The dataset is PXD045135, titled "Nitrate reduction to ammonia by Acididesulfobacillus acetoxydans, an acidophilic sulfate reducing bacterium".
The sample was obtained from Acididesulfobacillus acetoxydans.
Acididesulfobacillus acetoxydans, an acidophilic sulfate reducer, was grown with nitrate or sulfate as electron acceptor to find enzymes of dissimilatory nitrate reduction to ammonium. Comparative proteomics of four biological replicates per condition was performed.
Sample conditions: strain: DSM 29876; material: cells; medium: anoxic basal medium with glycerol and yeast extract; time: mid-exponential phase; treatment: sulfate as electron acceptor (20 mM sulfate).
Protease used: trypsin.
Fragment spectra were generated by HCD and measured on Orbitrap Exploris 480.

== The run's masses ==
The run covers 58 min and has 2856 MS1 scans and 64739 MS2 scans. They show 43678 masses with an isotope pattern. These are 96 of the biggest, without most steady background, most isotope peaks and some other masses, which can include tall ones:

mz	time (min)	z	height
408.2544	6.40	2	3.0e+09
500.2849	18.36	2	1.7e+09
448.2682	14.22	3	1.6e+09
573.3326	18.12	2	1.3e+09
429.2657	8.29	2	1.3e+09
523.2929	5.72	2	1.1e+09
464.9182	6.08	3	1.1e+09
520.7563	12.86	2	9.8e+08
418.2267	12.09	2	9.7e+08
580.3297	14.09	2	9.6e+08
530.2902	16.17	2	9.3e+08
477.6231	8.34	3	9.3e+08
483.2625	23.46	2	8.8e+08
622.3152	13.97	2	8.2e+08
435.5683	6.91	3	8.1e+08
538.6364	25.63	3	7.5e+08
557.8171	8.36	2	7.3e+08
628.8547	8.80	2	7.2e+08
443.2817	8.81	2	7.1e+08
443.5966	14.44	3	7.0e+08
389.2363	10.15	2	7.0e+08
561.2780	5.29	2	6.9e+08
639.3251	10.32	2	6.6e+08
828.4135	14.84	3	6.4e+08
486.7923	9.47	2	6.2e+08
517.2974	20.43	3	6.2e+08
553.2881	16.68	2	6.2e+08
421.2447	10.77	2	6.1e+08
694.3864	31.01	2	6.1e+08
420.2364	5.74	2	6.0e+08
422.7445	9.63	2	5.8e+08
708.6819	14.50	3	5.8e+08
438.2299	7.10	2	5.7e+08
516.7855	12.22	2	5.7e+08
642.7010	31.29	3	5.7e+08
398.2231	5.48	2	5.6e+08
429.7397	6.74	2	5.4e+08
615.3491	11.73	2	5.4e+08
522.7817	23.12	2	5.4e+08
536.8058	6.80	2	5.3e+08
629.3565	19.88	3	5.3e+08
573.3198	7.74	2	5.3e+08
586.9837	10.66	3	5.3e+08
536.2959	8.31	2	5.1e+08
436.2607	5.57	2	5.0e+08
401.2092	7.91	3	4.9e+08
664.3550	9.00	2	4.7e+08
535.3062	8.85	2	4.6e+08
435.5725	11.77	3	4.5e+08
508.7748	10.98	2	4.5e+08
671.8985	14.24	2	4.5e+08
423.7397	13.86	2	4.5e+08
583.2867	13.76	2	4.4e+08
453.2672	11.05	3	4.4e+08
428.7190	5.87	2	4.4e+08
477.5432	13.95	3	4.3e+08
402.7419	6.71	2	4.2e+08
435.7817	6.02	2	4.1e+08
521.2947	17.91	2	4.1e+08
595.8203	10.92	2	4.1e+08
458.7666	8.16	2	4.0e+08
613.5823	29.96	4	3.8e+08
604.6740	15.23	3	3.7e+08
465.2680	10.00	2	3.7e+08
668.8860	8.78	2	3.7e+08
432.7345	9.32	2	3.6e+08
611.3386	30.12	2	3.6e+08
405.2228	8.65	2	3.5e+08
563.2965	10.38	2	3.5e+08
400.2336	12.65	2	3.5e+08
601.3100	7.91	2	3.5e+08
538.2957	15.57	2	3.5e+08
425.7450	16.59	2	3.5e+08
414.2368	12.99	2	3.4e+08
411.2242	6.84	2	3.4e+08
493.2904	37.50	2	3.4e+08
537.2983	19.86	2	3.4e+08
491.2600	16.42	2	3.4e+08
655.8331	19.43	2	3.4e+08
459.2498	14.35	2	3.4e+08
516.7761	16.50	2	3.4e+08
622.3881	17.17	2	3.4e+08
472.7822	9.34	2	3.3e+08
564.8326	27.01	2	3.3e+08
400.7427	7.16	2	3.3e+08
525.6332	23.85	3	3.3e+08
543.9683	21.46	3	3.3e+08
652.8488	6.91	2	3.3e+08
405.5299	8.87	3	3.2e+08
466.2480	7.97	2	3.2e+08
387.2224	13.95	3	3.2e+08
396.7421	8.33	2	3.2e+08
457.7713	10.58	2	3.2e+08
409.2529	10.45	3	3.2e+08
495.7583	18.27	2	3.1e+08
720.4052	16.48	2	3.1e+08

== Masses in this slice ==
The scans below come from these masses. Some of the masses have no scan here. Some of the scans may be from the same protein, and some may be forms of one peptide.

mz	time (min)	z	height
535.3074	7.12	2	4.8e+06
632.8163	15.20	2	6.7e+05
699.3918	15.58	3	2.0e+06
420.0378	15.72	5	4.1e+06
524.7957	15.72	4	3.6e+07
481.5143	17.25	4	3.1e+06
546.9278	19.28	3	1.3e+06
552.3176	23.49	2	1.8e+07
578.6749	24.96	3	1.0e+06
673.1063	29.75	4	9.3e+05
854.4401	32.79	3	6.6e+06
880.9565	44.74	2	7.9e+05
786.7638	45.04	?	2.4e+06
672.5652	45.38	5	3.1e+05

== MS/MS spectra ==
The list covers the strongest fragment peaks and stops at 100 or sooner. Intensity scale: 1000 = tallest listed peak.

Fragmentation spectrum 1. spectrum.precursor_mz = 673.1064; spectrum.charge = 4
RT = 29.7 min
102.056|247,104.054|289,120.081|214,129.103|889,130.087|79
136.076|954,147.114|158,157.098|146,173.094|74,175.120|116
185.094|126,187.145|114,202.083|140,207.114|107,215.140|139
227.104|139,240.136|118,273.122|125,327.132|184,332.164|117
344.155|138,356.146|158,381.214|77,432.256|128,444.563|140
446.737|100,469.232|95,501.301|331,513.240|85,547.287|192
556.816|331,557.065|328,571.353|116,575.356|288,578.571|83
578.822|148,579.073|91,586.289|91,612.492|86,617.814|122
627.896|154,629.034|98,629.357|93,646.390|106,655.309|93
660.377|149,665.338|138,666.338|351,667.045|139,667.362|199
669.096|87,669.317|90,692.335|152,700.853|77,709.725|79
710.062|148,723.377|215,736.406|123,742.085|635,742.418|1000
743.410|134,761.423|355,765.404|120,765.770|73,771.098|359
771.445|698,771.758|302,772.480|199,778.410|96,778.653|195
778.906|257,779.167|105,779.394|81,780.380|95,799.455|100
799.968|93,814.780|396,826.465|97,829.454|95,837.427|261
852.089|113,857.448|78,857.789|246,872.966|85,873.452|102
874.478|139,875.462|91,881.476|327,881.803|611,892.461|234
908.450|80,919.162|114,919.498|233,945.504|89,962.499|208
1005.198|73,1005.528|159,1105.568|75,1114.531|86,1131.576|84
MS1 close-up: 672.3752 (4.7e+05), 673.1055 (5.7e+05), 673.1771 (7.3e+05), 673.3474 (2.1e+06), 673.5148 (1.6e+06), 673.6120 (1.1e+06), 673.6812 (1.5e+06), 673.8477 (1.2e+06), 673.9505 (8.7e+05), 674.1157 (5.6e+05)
Assignment: SEKTMQEKLAGELLDAANNAGGSVKK
Assignment confidence: good, 90%
Protein: Small ribosomal subunit protein uS7 (rpsG, A0A8S0XVA0)
Identified fragments:
- 102.06: imm. E
- 104.05: imm. M
- 129.10: y1-18
- 130.09: y1-17
- 147.11: y1
- 173.09: b3^2
- 202.08: internal GGS
- 273.12: internal AGGS
- 344.16: b6-18^2
- 501.30: y5-17
- 575.36: y6
- 629.36: y7-17
- 646.39: y7
- 723.38: b13^2
- 742.42: y8-18
- 743.41: y8-17
- 837.43: b15^2
- 857.45: y9-17
- 874.48: y9
- 908.45: b17^2
- 919.50: y19-18^2
- 945.50: y10
- 1114.53: y12-17
- 1131.58: y12

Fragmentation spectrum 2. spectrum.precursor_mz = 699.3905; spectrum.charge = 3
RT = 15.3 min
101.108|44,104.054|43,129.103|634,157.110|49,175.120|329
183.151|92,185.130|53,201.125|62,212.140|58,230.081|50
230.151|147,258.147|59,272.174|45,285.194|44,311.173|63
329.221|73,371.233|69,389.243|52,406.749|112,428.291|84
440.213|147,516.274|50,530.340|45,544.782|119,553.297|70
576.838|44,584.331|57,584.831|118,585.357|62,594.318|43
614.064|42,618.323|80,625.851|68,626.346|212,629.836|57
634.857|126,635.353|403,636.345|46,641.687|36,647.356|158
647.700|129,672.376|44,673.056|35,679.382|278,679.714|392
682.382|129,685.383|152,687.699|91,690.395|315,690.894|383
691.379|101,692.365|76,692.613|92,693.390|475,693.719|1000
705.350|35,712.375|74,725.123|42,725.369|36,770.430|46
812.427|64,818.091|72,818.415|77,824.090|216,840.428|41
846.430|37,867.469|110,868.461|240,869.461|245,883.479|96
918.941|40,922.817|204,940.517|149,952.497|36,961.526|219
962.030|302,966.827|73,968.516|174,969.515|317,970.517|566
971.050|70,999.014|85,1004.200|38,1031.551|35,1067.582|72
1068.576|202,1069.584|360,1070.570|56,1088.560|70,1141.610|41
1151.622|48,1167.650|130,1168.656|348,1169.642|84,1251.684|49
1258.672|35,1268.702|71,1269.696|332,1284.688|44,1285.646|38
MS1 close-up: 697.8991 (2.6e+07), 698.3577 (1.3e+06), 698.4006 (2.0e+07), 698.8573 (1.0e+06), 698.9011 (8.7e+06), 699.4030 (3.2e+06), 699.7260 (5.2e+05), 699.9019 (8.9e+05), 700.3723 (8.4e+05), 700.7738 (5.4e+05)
Assignment: unknown

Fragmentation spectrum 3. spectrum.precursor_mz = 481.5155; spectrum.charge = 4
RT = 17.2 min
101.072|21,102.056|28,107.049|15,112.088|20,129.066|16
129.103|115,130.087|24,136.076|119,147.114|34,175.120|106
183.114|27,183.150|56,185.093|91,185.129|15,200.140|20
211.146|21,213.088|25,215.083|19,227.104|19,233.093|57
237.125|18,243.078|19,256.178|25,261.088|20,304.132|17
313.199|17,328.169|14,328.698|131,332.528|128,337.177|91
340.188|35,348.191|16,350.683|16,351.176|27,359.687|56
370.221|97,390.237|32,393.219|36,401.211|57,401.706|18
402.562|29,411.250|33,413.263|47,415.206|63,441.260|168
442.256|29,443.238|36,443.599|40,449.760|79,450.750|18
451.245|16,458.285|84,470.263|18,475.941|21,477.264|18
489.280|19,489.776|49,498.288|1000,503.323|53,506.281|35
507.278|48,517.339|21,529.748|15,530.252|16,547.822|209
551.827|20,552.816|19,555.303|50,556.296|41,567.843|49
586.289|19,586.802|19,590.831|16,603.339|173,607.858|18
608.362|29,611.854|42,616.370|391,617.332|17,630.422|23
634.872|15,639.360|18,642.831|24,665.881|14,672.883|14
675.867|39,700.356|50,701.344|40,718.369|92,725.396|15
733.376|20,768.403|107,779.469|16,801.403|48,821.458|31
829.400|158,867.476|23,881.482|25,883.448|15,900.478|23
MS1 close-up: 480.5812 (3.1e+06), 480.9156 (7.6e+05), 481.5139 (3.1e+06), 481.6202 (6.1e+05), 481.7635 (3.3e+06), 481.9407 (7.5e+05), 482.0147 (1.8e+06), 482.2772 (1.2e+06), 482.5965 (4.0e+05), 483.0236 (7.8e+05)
Assignment: RVGGANYQ(-17.03)VPIEVRPER
Assignment confidence: good, 90%
Protein: Small ribosomal subunit protein uS7 (rpsG, A0A8S0XVA0)
Identified fragments:
- 101.07: internal GA-28
- 102.06: imm. E
- 112.09: imm. R-17
- 129.07: internal GA
- 136.08: imm. Y
- 175.12: y1
- 183.15: internal PI-28
- 211.15: internal PI
- 227.10: internal PE
- 256.18: b2
- 313.20: b3
- 328.70: y5^2
- 332.53: y8^3
- 340.19: internal PIE
- 350.68: b7-18^2
- 351.18: b7-17^2
- 359.69: b7^2
- 370.22: b4
- 393.22: y6^2
- 402.56: y10^3
- 413.26: a5
- 415.21: b8^2
- 441.26: b5
- 449.76: y7^2
- 489.28: y8-18^2
- 489.78: y8-17^2
- 498.29: y8^2
- 547.82: y9^2
- 555.30: b6
- 603.34: y10^2
- 639.36: y5-17
- 675.87: y11-18^2
- 700.36: b7-18
- 701.34: b7-17
- 718.37: b7
- 733.38: y12-17^2
- 768.40: y6-17
- 801.40: a8
- 829.40: b8
- 881.48: y7-17

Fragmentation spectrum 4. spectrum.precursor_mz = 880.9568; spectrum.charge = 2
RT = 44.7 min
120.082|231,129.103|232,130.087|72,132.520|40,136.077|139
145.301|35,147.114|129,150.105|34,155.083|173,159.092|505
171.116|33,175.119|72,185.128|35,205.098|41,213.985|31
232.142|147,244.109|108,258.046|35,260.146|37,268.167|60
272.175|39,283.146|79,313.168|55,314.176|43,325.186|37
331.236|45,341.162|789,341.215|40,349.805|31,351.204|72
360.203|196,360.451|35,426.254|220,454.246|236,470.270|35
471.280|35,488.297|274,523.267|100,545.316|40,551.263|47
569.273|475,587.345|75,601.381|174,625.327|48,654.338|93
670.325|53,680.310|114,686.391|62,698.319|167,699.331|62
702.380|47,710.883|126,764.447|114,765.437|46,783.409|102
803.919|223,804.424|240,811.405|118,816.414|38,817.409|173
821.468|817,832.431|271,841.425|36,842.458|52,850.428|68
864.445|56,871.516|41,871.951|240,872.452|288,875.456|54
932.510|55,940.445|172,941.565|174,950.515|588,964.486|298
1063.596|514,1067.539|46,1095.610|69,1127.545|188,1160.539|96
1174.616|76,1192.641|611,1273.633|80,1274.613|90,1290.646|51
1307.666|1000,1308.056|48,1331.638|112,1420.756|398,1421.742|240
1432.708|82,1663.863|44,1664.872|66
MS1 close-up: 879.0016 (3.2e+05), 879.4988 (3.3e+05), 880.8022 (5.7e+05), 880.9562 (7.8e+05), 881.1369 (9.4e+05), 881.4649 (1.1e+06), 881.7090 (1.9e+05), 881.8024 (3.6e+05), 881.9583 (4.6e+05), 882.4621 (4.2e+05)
Assignment: unknown
Part of the spectrum fits: MKIVDVLAAPGLTGFYFDDQQAIK, charge 3, m/z 880.80; its peaks: y1 147.11, y3 331.24, b6 686.39, y6 702.38, y7 817.41, y10 1274.61

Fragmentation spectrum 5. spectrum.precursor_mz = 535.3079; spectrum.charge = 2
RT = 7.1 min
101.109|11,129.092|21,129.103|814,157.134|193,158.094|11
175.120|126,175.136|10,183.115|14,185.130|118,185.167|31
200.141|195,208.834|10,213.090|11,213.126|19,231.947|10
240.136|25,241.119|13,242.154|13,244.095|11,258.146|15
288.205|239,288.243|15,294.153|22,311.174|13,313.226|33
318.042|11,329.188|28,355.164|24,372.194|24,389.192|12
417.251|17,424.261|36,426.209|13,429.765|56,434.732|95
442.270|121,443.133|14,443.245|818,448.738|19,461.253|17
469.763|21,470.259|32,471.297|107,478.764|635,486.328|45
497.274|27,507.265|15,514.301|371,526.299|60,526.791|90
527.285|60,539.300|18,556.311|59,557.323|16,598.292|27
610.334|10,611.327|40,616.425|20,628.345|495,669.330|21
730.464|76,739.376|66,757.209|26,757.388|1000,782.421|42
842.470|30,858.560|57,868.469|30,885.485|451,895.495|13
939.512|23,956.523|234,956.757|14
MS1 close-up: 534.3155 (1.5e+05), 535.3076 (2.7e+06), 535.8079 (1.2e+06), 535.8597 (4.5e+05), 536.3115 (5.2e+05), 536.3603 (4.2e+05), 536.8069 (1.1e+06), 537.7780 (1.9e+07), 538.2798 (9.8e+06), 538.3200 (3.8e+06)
Assignment: IAKENPELR
Assignment confidence: firm, 99%
Protein: Beta-lactamase superfamily domain protein (DEACI_0400, A0A8S0VVL8)
Identified fragments:
- 101.11: imm. K
- 157.13: a2
- 158.09: y1-17
- 175.12: y1
- 185.13: b2
- 200.14: internal AK
- 213.13: b4-17^2
- 240.14: internal KE-18
- 244.10: internal EN
- 258.15: internal KE
- 288.21: y2
- 313.23: b3
- 417.25: y3
- 424.26: b4-18
- 434.73: y7-17^2
- 442.27: b4
- 443.25: y7^2
- 469.76: y8-18^2
- 478.76: y8^2
- 497.27: y4-17
- 514.30: y4
- 526.30: prec-18^2
- 526.79: prec-17^2
- 556.31: b5
- 610.33: y5-18
- 628.35: y5
- 739.38: y6-18
- 757.39: y6
- 885.49: y7
- 895.50: b8
- 956.52: y8

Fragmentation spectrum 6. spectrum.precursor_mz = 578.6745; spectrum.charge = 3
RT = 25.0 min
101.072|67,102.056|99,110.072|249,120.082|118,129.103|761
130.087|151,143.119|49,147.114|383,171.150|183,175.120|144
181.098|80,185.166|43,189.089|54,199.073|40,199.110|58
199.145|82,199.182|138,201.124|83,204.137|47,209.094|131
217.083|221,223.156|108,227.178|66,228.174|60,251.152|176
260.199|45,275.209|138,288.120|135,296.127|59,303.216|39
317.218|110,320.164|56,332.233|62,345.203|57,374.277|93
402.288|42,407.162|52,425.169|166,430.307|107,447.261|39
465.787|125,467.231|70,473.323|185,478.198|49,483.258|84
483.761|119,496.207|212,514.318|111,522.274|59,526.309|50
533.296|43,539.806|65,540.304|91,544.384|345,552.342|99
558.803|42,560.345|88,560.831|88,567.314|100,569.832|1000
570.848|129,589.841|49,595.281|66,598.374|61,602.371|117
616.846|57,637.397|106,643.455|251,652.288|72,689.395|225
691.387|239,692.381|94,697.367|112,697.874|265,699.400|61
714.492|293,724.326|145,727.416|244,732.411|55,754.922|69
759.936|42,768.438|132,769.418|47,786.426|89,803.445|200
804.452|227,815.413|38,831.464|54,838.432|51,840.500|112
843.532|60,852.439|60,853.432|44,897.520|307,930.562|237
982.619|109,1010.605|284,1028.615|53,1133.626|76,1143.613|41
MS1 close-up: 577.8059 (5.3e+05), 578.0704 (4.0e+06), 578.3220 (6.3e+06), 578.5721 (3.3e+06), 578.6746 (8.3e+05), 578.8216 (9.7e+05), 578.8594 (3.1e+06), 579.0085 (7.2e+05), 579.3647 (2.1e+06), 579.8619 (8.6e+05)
Assignment: VVTKFINQIMLDGKK
Assignment confidence: good, 90%
Protein: Small ribosomal subunit protein uS7 (rpsG, A0A8S0XVA0)
Identified fragments:
- 101.07: imm. Q
- 120.08: imm. F
- 129.10: y1-18
- 130.09: y1-17
- 147.11: y1
- 171.15: a2
- 199.15: b2
- 275.21: y2
- 332.23: y3
- 447.26: y4
- 560.35: y5
- 691.39: y6
- 759.94: y13-17^2
- 768.44: y13^2
- 930.56: b8
Likely co-fragmented peptide: HLTDEGAKLIVTDINSEAVKR, charge 4, m/z 578.07; its peaks: y1 175.12, b2 251.15, y2 303.22, y4 473.32, y6 689.40, b7 724.33, y7 803.45

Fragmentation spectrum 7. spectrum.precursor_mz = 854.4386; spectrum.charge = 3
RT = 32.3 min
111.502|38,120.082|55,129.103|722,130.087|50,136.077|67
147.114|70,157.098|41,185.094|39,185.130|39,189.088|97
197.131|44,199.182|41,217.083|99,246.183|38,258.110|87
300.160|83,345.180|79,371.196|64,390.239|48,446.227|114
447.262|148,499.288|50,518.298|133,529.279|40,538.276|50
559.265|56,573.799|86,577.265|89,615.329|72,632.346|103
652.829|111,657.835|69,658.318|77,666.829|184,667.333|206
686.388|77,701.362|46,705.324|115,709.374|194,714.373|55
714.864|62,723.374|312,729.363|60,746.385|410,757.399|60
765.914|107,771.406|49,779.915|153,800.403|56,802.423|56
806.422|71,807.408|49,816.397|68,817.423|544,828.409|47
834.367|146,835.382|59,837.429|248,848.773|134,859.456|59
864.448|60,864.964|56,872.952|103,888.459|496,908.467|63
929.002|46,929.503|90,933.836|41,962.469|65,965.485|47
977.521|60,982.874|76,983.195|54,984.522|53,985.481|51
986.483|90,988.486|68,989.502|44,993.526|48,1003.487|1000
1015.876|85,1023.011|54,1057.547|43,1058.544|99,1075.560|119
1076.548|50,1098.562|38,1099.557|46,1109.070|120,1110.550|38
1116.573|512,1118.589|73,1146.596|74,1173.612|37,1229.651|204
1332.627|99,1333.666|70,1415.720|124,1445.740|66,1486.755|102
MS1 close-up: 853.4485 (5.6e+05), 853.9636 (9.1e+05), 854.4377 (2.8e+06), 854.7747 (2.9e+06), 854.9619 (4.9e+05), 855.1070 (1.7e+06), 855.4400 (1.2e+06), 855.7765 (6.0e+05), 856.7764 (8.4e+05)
Compared with scan 1, the neutral mass is about 128.10 Da lighter. The peaks in common include that scan's b13^2, b15^2, b17^2 and y1. Moved by the same mass: scan 1's y6 to 447.26 (y5 here), y7 to 518.30 (y6 here), y9 to 746.39 (y8 here), y12 to 1003.49 (y11 here).
Assignment: SEKTMQEKLAGELLDAANNAGGSVK
Assignment confidence: firm, 99%
Protein: Small ribosomal subunit protein uS7 (rpsG, A0A8S0XVA0)
Identified fragments:
- 129.10: y1-18
- 130.09: y1-17
- 147.11: y1
- 185.13: internal LA
- 189.09: a2
- 217.08: b2
- 246.18: y2
- 258.11: internal QE
- 300.16: internal GEL
- 345.18: b3
- 371.20: internal LAGE
- 390.24: y4
- 446.23: b4
- 447.26: y5
- 499.29: internal QEKL
- 518.30: y6
- 529.28: b9-18^2
- 538.28: b9^2
- 559.27: b5-18
- 573.80: b10^2
- 577.27: b5
- 615.33: y13^2
- 632.35: y7
- 657.84: b12-18^2
- 658.32: b12-17^2
- 666.83: b12^2
- 667.33: b12^2+i
- 705.32: b6
- 714.37: b13-18^2
- 714.86: b13-17^2
- 723.37: b13^2
- 729.36: y8-17
- 746.39: y8
- 771.41: b14-17^2
- 779.92: b14^2
- 800.40: y9-17
- 817.42: y9
- 834.37: b7
- 837.43: b15^2
- 848.77: prec-17^3
- 872.95: b16^2
- 888.46: y10
- 908.47: b17^2
- 929.00: y19^2
- 929.50: y19^2+i
- 962.47: b8
- 965.49: b18^2
- 984.52: y20-17^2
- 985.48: y11-18
- 1003.49: y11
- 1057.55: b9-18
- 1058.54: y21^2
- 1075.56: b9
- 1098.56: y12-18
- 1099.56: y12-17
- 1109.07: y22^2
- 1116.57: y12
- 1118.59: a10
- 1146.60: b10
- 1229.65: y13
- 1415.72: y15
- 1445.74: b13
- 1486.76: y16

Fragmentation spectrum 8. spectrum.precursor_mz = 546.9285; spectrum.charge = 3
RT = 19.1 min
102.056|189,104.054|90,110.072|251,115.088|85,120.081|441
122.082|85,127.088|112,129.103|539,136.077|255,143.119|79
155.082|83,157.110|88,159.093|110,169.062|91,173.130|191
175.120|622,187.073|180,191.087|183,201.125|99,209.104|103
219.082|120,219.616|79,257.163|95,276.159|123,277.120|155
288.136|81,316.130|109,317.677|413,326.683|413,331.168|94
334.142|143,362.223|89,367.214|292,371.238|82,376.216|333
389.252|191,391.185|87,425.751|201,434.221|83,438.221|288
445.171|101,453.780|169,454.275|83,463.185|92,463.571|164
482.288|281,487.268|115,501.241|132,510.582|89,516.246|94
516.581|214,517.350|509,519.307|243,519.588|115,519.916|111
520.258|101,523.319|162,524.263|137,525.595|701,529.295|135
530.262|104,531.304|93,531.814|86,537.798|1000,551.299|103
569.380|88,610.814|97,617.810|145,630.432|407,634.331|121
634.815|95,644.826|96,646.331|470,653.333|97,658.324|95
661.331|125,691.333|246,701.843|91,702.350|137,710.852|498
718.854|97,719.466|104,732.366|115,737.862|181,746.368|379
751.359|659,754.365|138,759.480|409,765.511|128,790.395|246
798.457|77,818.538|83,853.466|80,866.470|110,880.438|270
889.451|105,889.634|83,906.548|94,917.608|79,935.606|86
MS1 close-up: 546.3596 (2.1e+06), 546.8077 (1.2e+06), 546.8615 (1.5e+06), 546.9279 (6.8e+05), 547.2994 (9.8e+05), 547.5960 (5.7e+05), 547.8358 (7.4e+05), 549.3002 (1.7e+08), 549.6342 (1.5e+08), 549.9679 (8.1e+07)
Assignment: M(+15.99)AEANRAFAHYRW
Assignment confidence: firm, 99%
Protein: Small ribosomal subunit protein uS7 (rpsG, A0A8S0XVA0)
Identified fragments:
- 102.06: imm. E
- 104.05: imm. M
- 110.07: imm. H
- 120.08: imm. F
- 136.08: imm. Y
- 155.08: b2-64
- 159.09: imm. W
- 191.09: a2
- 219.08: b2
- 331.17: y4^2
- 524.26: y3
- 525.60: prec-64^3
- 610.81: y9^2
- 646.33: y10^2
- 661.33: y4
- 701.84: y11-18^2
- 702.35: y11-17^2
- 710.85: y11^2
- 732.37: y5
- 737.86: y12-17^2
- 746.37: y12^2
Likely co-fragmented peptide: EGFEIKTLR, charge 2, m/z 546.81; its peaks: y1 175.12, b2 187.07, b3 334.14, y3 389.25, b4 463.19, y4 517.35, y5 630.43, y6 759.48, y7 906.55

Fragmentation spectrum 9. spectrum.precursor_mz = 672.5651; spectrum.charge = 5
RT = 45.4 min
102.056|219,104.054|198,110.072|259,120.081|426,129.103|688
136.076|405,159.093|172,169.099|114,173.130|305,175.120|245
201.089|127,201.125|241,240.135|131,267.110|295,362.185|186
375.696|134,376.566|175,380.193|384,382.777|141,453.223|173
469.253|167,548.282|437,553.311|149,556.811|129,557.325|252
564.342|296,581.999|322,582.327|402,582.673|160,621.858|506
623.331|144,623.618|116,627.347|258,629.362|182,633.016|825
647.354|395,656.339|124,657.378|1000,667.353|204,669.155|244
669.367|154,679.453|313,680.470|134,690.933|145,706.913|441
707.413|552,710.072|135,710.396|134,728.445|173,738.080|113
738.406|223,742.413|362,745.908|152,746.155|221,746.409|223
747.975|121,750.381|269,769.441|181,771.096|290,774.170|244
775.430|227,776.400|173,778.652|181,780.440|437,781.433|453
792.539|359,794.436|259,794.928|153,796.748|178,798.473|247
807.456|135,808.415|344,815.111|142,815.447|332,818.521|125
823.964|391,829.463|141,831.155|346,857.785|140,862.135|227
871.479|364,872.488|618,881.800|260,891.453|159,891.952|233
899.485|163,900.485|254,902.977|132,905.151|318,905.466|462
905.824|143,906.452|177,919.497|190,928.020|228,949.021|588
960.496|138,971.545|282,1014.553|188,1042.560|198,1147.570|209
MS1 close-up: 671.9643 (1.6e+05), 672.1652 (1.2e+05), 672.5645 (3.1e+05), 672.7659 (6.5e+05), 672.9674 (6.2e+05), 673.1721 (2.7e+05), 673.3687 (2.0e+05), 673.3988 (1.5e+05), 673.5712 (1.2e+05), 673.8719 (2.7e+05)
Assignment: unknown

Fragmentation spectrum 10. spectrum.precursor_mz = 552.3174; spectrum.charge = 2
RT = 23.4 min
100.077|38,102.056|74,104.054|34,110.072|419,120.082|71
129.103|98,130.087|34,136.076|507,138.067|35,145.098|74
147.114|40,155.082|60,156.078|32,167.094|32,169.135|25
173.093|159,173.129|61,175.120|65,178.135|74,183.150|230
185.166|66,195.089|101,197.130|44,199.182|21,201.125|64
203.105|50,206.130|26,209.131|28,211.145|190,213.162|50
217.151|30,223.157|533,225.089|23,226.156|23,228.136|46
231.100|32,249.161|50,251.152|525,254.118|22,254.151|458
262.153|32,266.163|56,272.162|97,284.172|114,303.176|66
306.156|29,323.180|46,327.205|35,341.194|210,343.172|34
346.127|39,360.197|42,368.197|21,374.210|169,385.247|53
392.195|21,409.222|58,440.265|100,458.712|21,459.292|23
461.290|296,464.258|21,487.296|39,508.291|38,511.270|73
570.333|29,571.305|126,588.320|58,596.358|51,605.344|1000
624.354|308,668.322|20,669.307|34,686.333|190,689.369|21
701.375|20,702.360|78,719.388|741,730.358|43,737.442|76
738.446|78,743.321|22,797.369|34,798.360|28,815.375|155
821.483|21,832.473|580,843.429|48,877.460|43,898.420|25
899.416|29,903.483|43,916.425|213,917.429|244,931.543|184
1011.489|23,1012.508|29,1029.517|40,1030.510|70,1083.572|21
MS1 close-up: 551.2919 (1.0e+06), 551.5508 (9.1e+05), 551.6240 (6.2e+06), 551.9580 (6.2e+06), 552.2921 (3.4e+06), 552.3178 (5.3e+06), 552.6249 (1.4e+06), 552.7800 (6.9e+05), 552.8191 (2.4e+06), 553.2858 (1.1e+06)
Assignment: ATVLNPVFSR
Assignment confidence: firm, 99%
Protein: Glycoside hydrolase superfamily (DEACI_0245, A0A8S0W691)
Identified fragments:
- 120.08: imm. F
- 145.10: a2
- 155.08: b2-18
- 173.09: b2
- 175.12: y1
- 254.15: b3-18
- 262.15: y2
- 272.16: b3
- 303.18: y5^2
- 327.21: internal VLN
- 360.20: y6^2
- 385.25: b4
- 392.20: y3-17
- 409.22: y3
- 508.29: y4
- 588.32: y5-17
- 605.34: y5
- 701.38: y6-18
- 702.36: y6-17
- 719.39: y6
- 832.47: y7
- 931.54: y8

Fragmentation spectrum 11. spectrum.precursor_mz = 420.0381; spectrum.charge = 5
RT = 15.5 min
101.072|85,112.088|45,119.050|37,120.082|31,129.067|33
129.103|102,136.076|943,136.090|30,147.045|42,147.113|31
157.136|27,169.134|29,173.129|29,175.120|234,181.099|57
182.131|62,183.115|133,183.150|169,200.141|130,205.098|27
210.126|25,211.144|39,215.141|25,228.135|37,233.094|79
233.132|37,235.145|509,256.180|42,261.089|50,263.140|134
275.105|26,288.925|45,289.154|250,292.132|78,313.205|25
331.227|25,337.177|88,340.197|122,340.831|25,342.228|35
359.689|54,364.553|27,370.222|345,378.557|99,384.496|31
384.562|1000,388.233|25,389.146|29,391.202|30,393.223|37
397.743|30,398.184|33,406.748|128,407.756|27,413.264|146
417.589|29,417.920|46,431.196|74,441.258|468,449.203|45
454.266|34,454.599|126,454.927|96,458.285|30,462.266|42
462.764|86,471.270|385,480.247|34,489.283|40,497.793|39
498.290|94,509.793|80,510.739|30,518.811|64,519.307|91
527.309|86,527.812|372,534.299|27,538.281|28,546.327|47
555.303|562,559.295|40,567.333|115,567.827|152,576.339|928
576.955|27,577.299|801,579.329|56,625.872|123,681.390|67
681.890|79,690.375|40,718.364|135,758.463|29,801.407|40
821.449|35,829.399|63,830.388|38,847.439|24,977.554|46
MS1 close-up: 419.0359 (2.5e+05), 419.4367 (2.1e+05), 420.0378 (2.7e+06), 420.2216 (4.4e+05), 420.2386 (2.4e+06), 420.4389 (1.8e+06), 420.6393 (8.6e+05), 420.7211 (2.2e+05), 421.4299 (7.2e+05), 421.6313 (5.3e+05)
Against scan 3, this peptide measures about 173.12 Da heavier. Shared peaks include scan 3's b2, b4, b5, b6, b7, b7^2 and y1.
Assignment: RVGGANYQVPIEVRPERR
Assignment confidence: firm, 99%
Protein: Small ribosomal subunit protein uS7 (rpsG, A0A8S0XVA0)
Identified fragments:
- 101.07: imm. Q
- 112.09: imm. R-17
- 129.07: internal GA
- 136.08: imm. Y
- 175.12: y1
- 183.15: internal PI-28
- 200.14: internal QV-28
- 211.14: internal PI
- 228.14: internal QV
- 256.18: b2
- 292.13: internal YQ
- 342.23: a4
- 359.69: b7^2
- 370.22: b4
- 384.56: y9^3
- 391.20: internal YQV
- 397.74: y6-18^2
- 406.75: y6^2
- 413.26: a5
- 417.59: y10^3
- 441.26: b5
- 462.27: y7-18^2
- 471.27: y7^2
- 518.81: y8-18^2
- 527.31: a6
- 527.81: y8^2
- 538.28: b6-17
- 555.30: b6
- 567.33: y9-18^2
- 567.83: y9-17^2
- 576.34: y9^2
- 625.87: y10^2
- 681.39: y11-17^2
- 681.89: y11-17^2+i
- 690.38: a7
- 718.36: b7
- 829.40: b8-17

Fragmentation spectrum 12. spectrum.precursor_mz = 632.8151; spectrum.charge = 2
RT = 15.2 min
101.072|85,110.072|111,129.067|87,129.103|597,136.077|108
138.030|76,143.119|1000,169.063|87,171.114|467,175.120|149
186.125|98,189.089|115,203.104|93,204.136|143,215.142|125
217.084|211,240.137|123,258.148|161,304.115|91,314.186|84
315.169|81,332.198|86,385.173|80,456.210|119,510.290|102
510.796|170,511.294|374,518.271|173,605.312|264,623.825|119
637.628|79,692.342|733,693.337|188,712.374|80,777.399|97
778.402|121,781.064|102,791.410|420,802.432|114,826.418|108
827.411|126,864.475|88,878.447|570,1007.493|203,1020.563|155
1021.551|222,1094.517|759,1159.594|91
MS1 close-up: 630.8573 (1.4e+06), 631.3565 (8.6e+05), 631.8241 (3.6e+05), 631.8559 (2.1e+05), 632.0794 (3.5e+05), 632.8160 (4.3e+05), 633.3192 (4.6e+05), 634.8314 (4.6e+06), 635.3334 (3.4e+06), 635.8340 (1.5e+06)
Assignment: AVSESVSSWQGK
Assignment confidence: firm, 99%
Protein: Multifunctional fusion protein (aroK, A0A8S0WYP1)
Identified fragments:
- 101.07: imm. Q
- 129.10: y1-18
- 143.12: a2
- 171.11: b2
- 186.13: y2-18
- 189.09: internal SE-28
- 204.14: y2
- 217.08: internal SE
- 240.14: b3-18
- 258.15: b3
- 304.12: internal SES
- 314.19: y3-18
- 315.17: y3-17
- 332.20: y3
- 456.21: b5-18
- 518.27: y4
- 605.31: y5
- 692.34: y6
- 791.41: y7
- 878.45: y8
- 1007.49: y9
- 1094.52: y10

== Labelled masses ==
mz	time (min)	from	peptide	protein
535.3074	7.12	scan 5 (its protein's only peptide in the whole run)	IAKENPELR	Beta-lactamase superfamily domain protein (A0A8S0VVL8) (rests on one peptide)
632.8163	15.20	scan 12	AVSESVSSWQGK	aroK
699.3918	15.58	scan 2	unknown	-
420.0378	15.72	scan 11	RVGGANYQVPIEVRPERR	rpsG
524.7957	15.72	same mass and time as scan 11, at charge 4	RVGGANYQVPIEVRPERR	rpsG
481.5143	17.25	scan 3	RVGGANYQ(-17.03)VPIEVRPER	rpsG
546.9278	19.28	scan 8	M(+15.99)AEANRAFAHYRW	rpsG
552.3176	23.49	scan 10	ATVLNPVFSR	Glycoside hydrolase superfamily (A0A8S0W691)
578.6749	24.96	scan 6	VVTKFINQIMLDGKK	rpsG
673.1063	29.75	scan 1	SEKTMQEKLAGELLDAANNAGGSVKK	rpsG
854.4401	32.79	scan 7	SEKTMQEKLAGELLDAANNAGGSVK	rpsG
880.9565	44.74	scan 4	unknown	-
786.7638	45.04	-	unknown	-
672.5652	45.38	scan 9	unknown	-

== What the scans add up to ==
- Scans 1, 3, 6, 7, 8 and 11: 6 peptides of Small ribosomal subunit protein uS7 (rpsG, A0A8S0XVA0). These scans cover residues 22-36, 79-96, 112-137 and 144-156 of its 156 residues.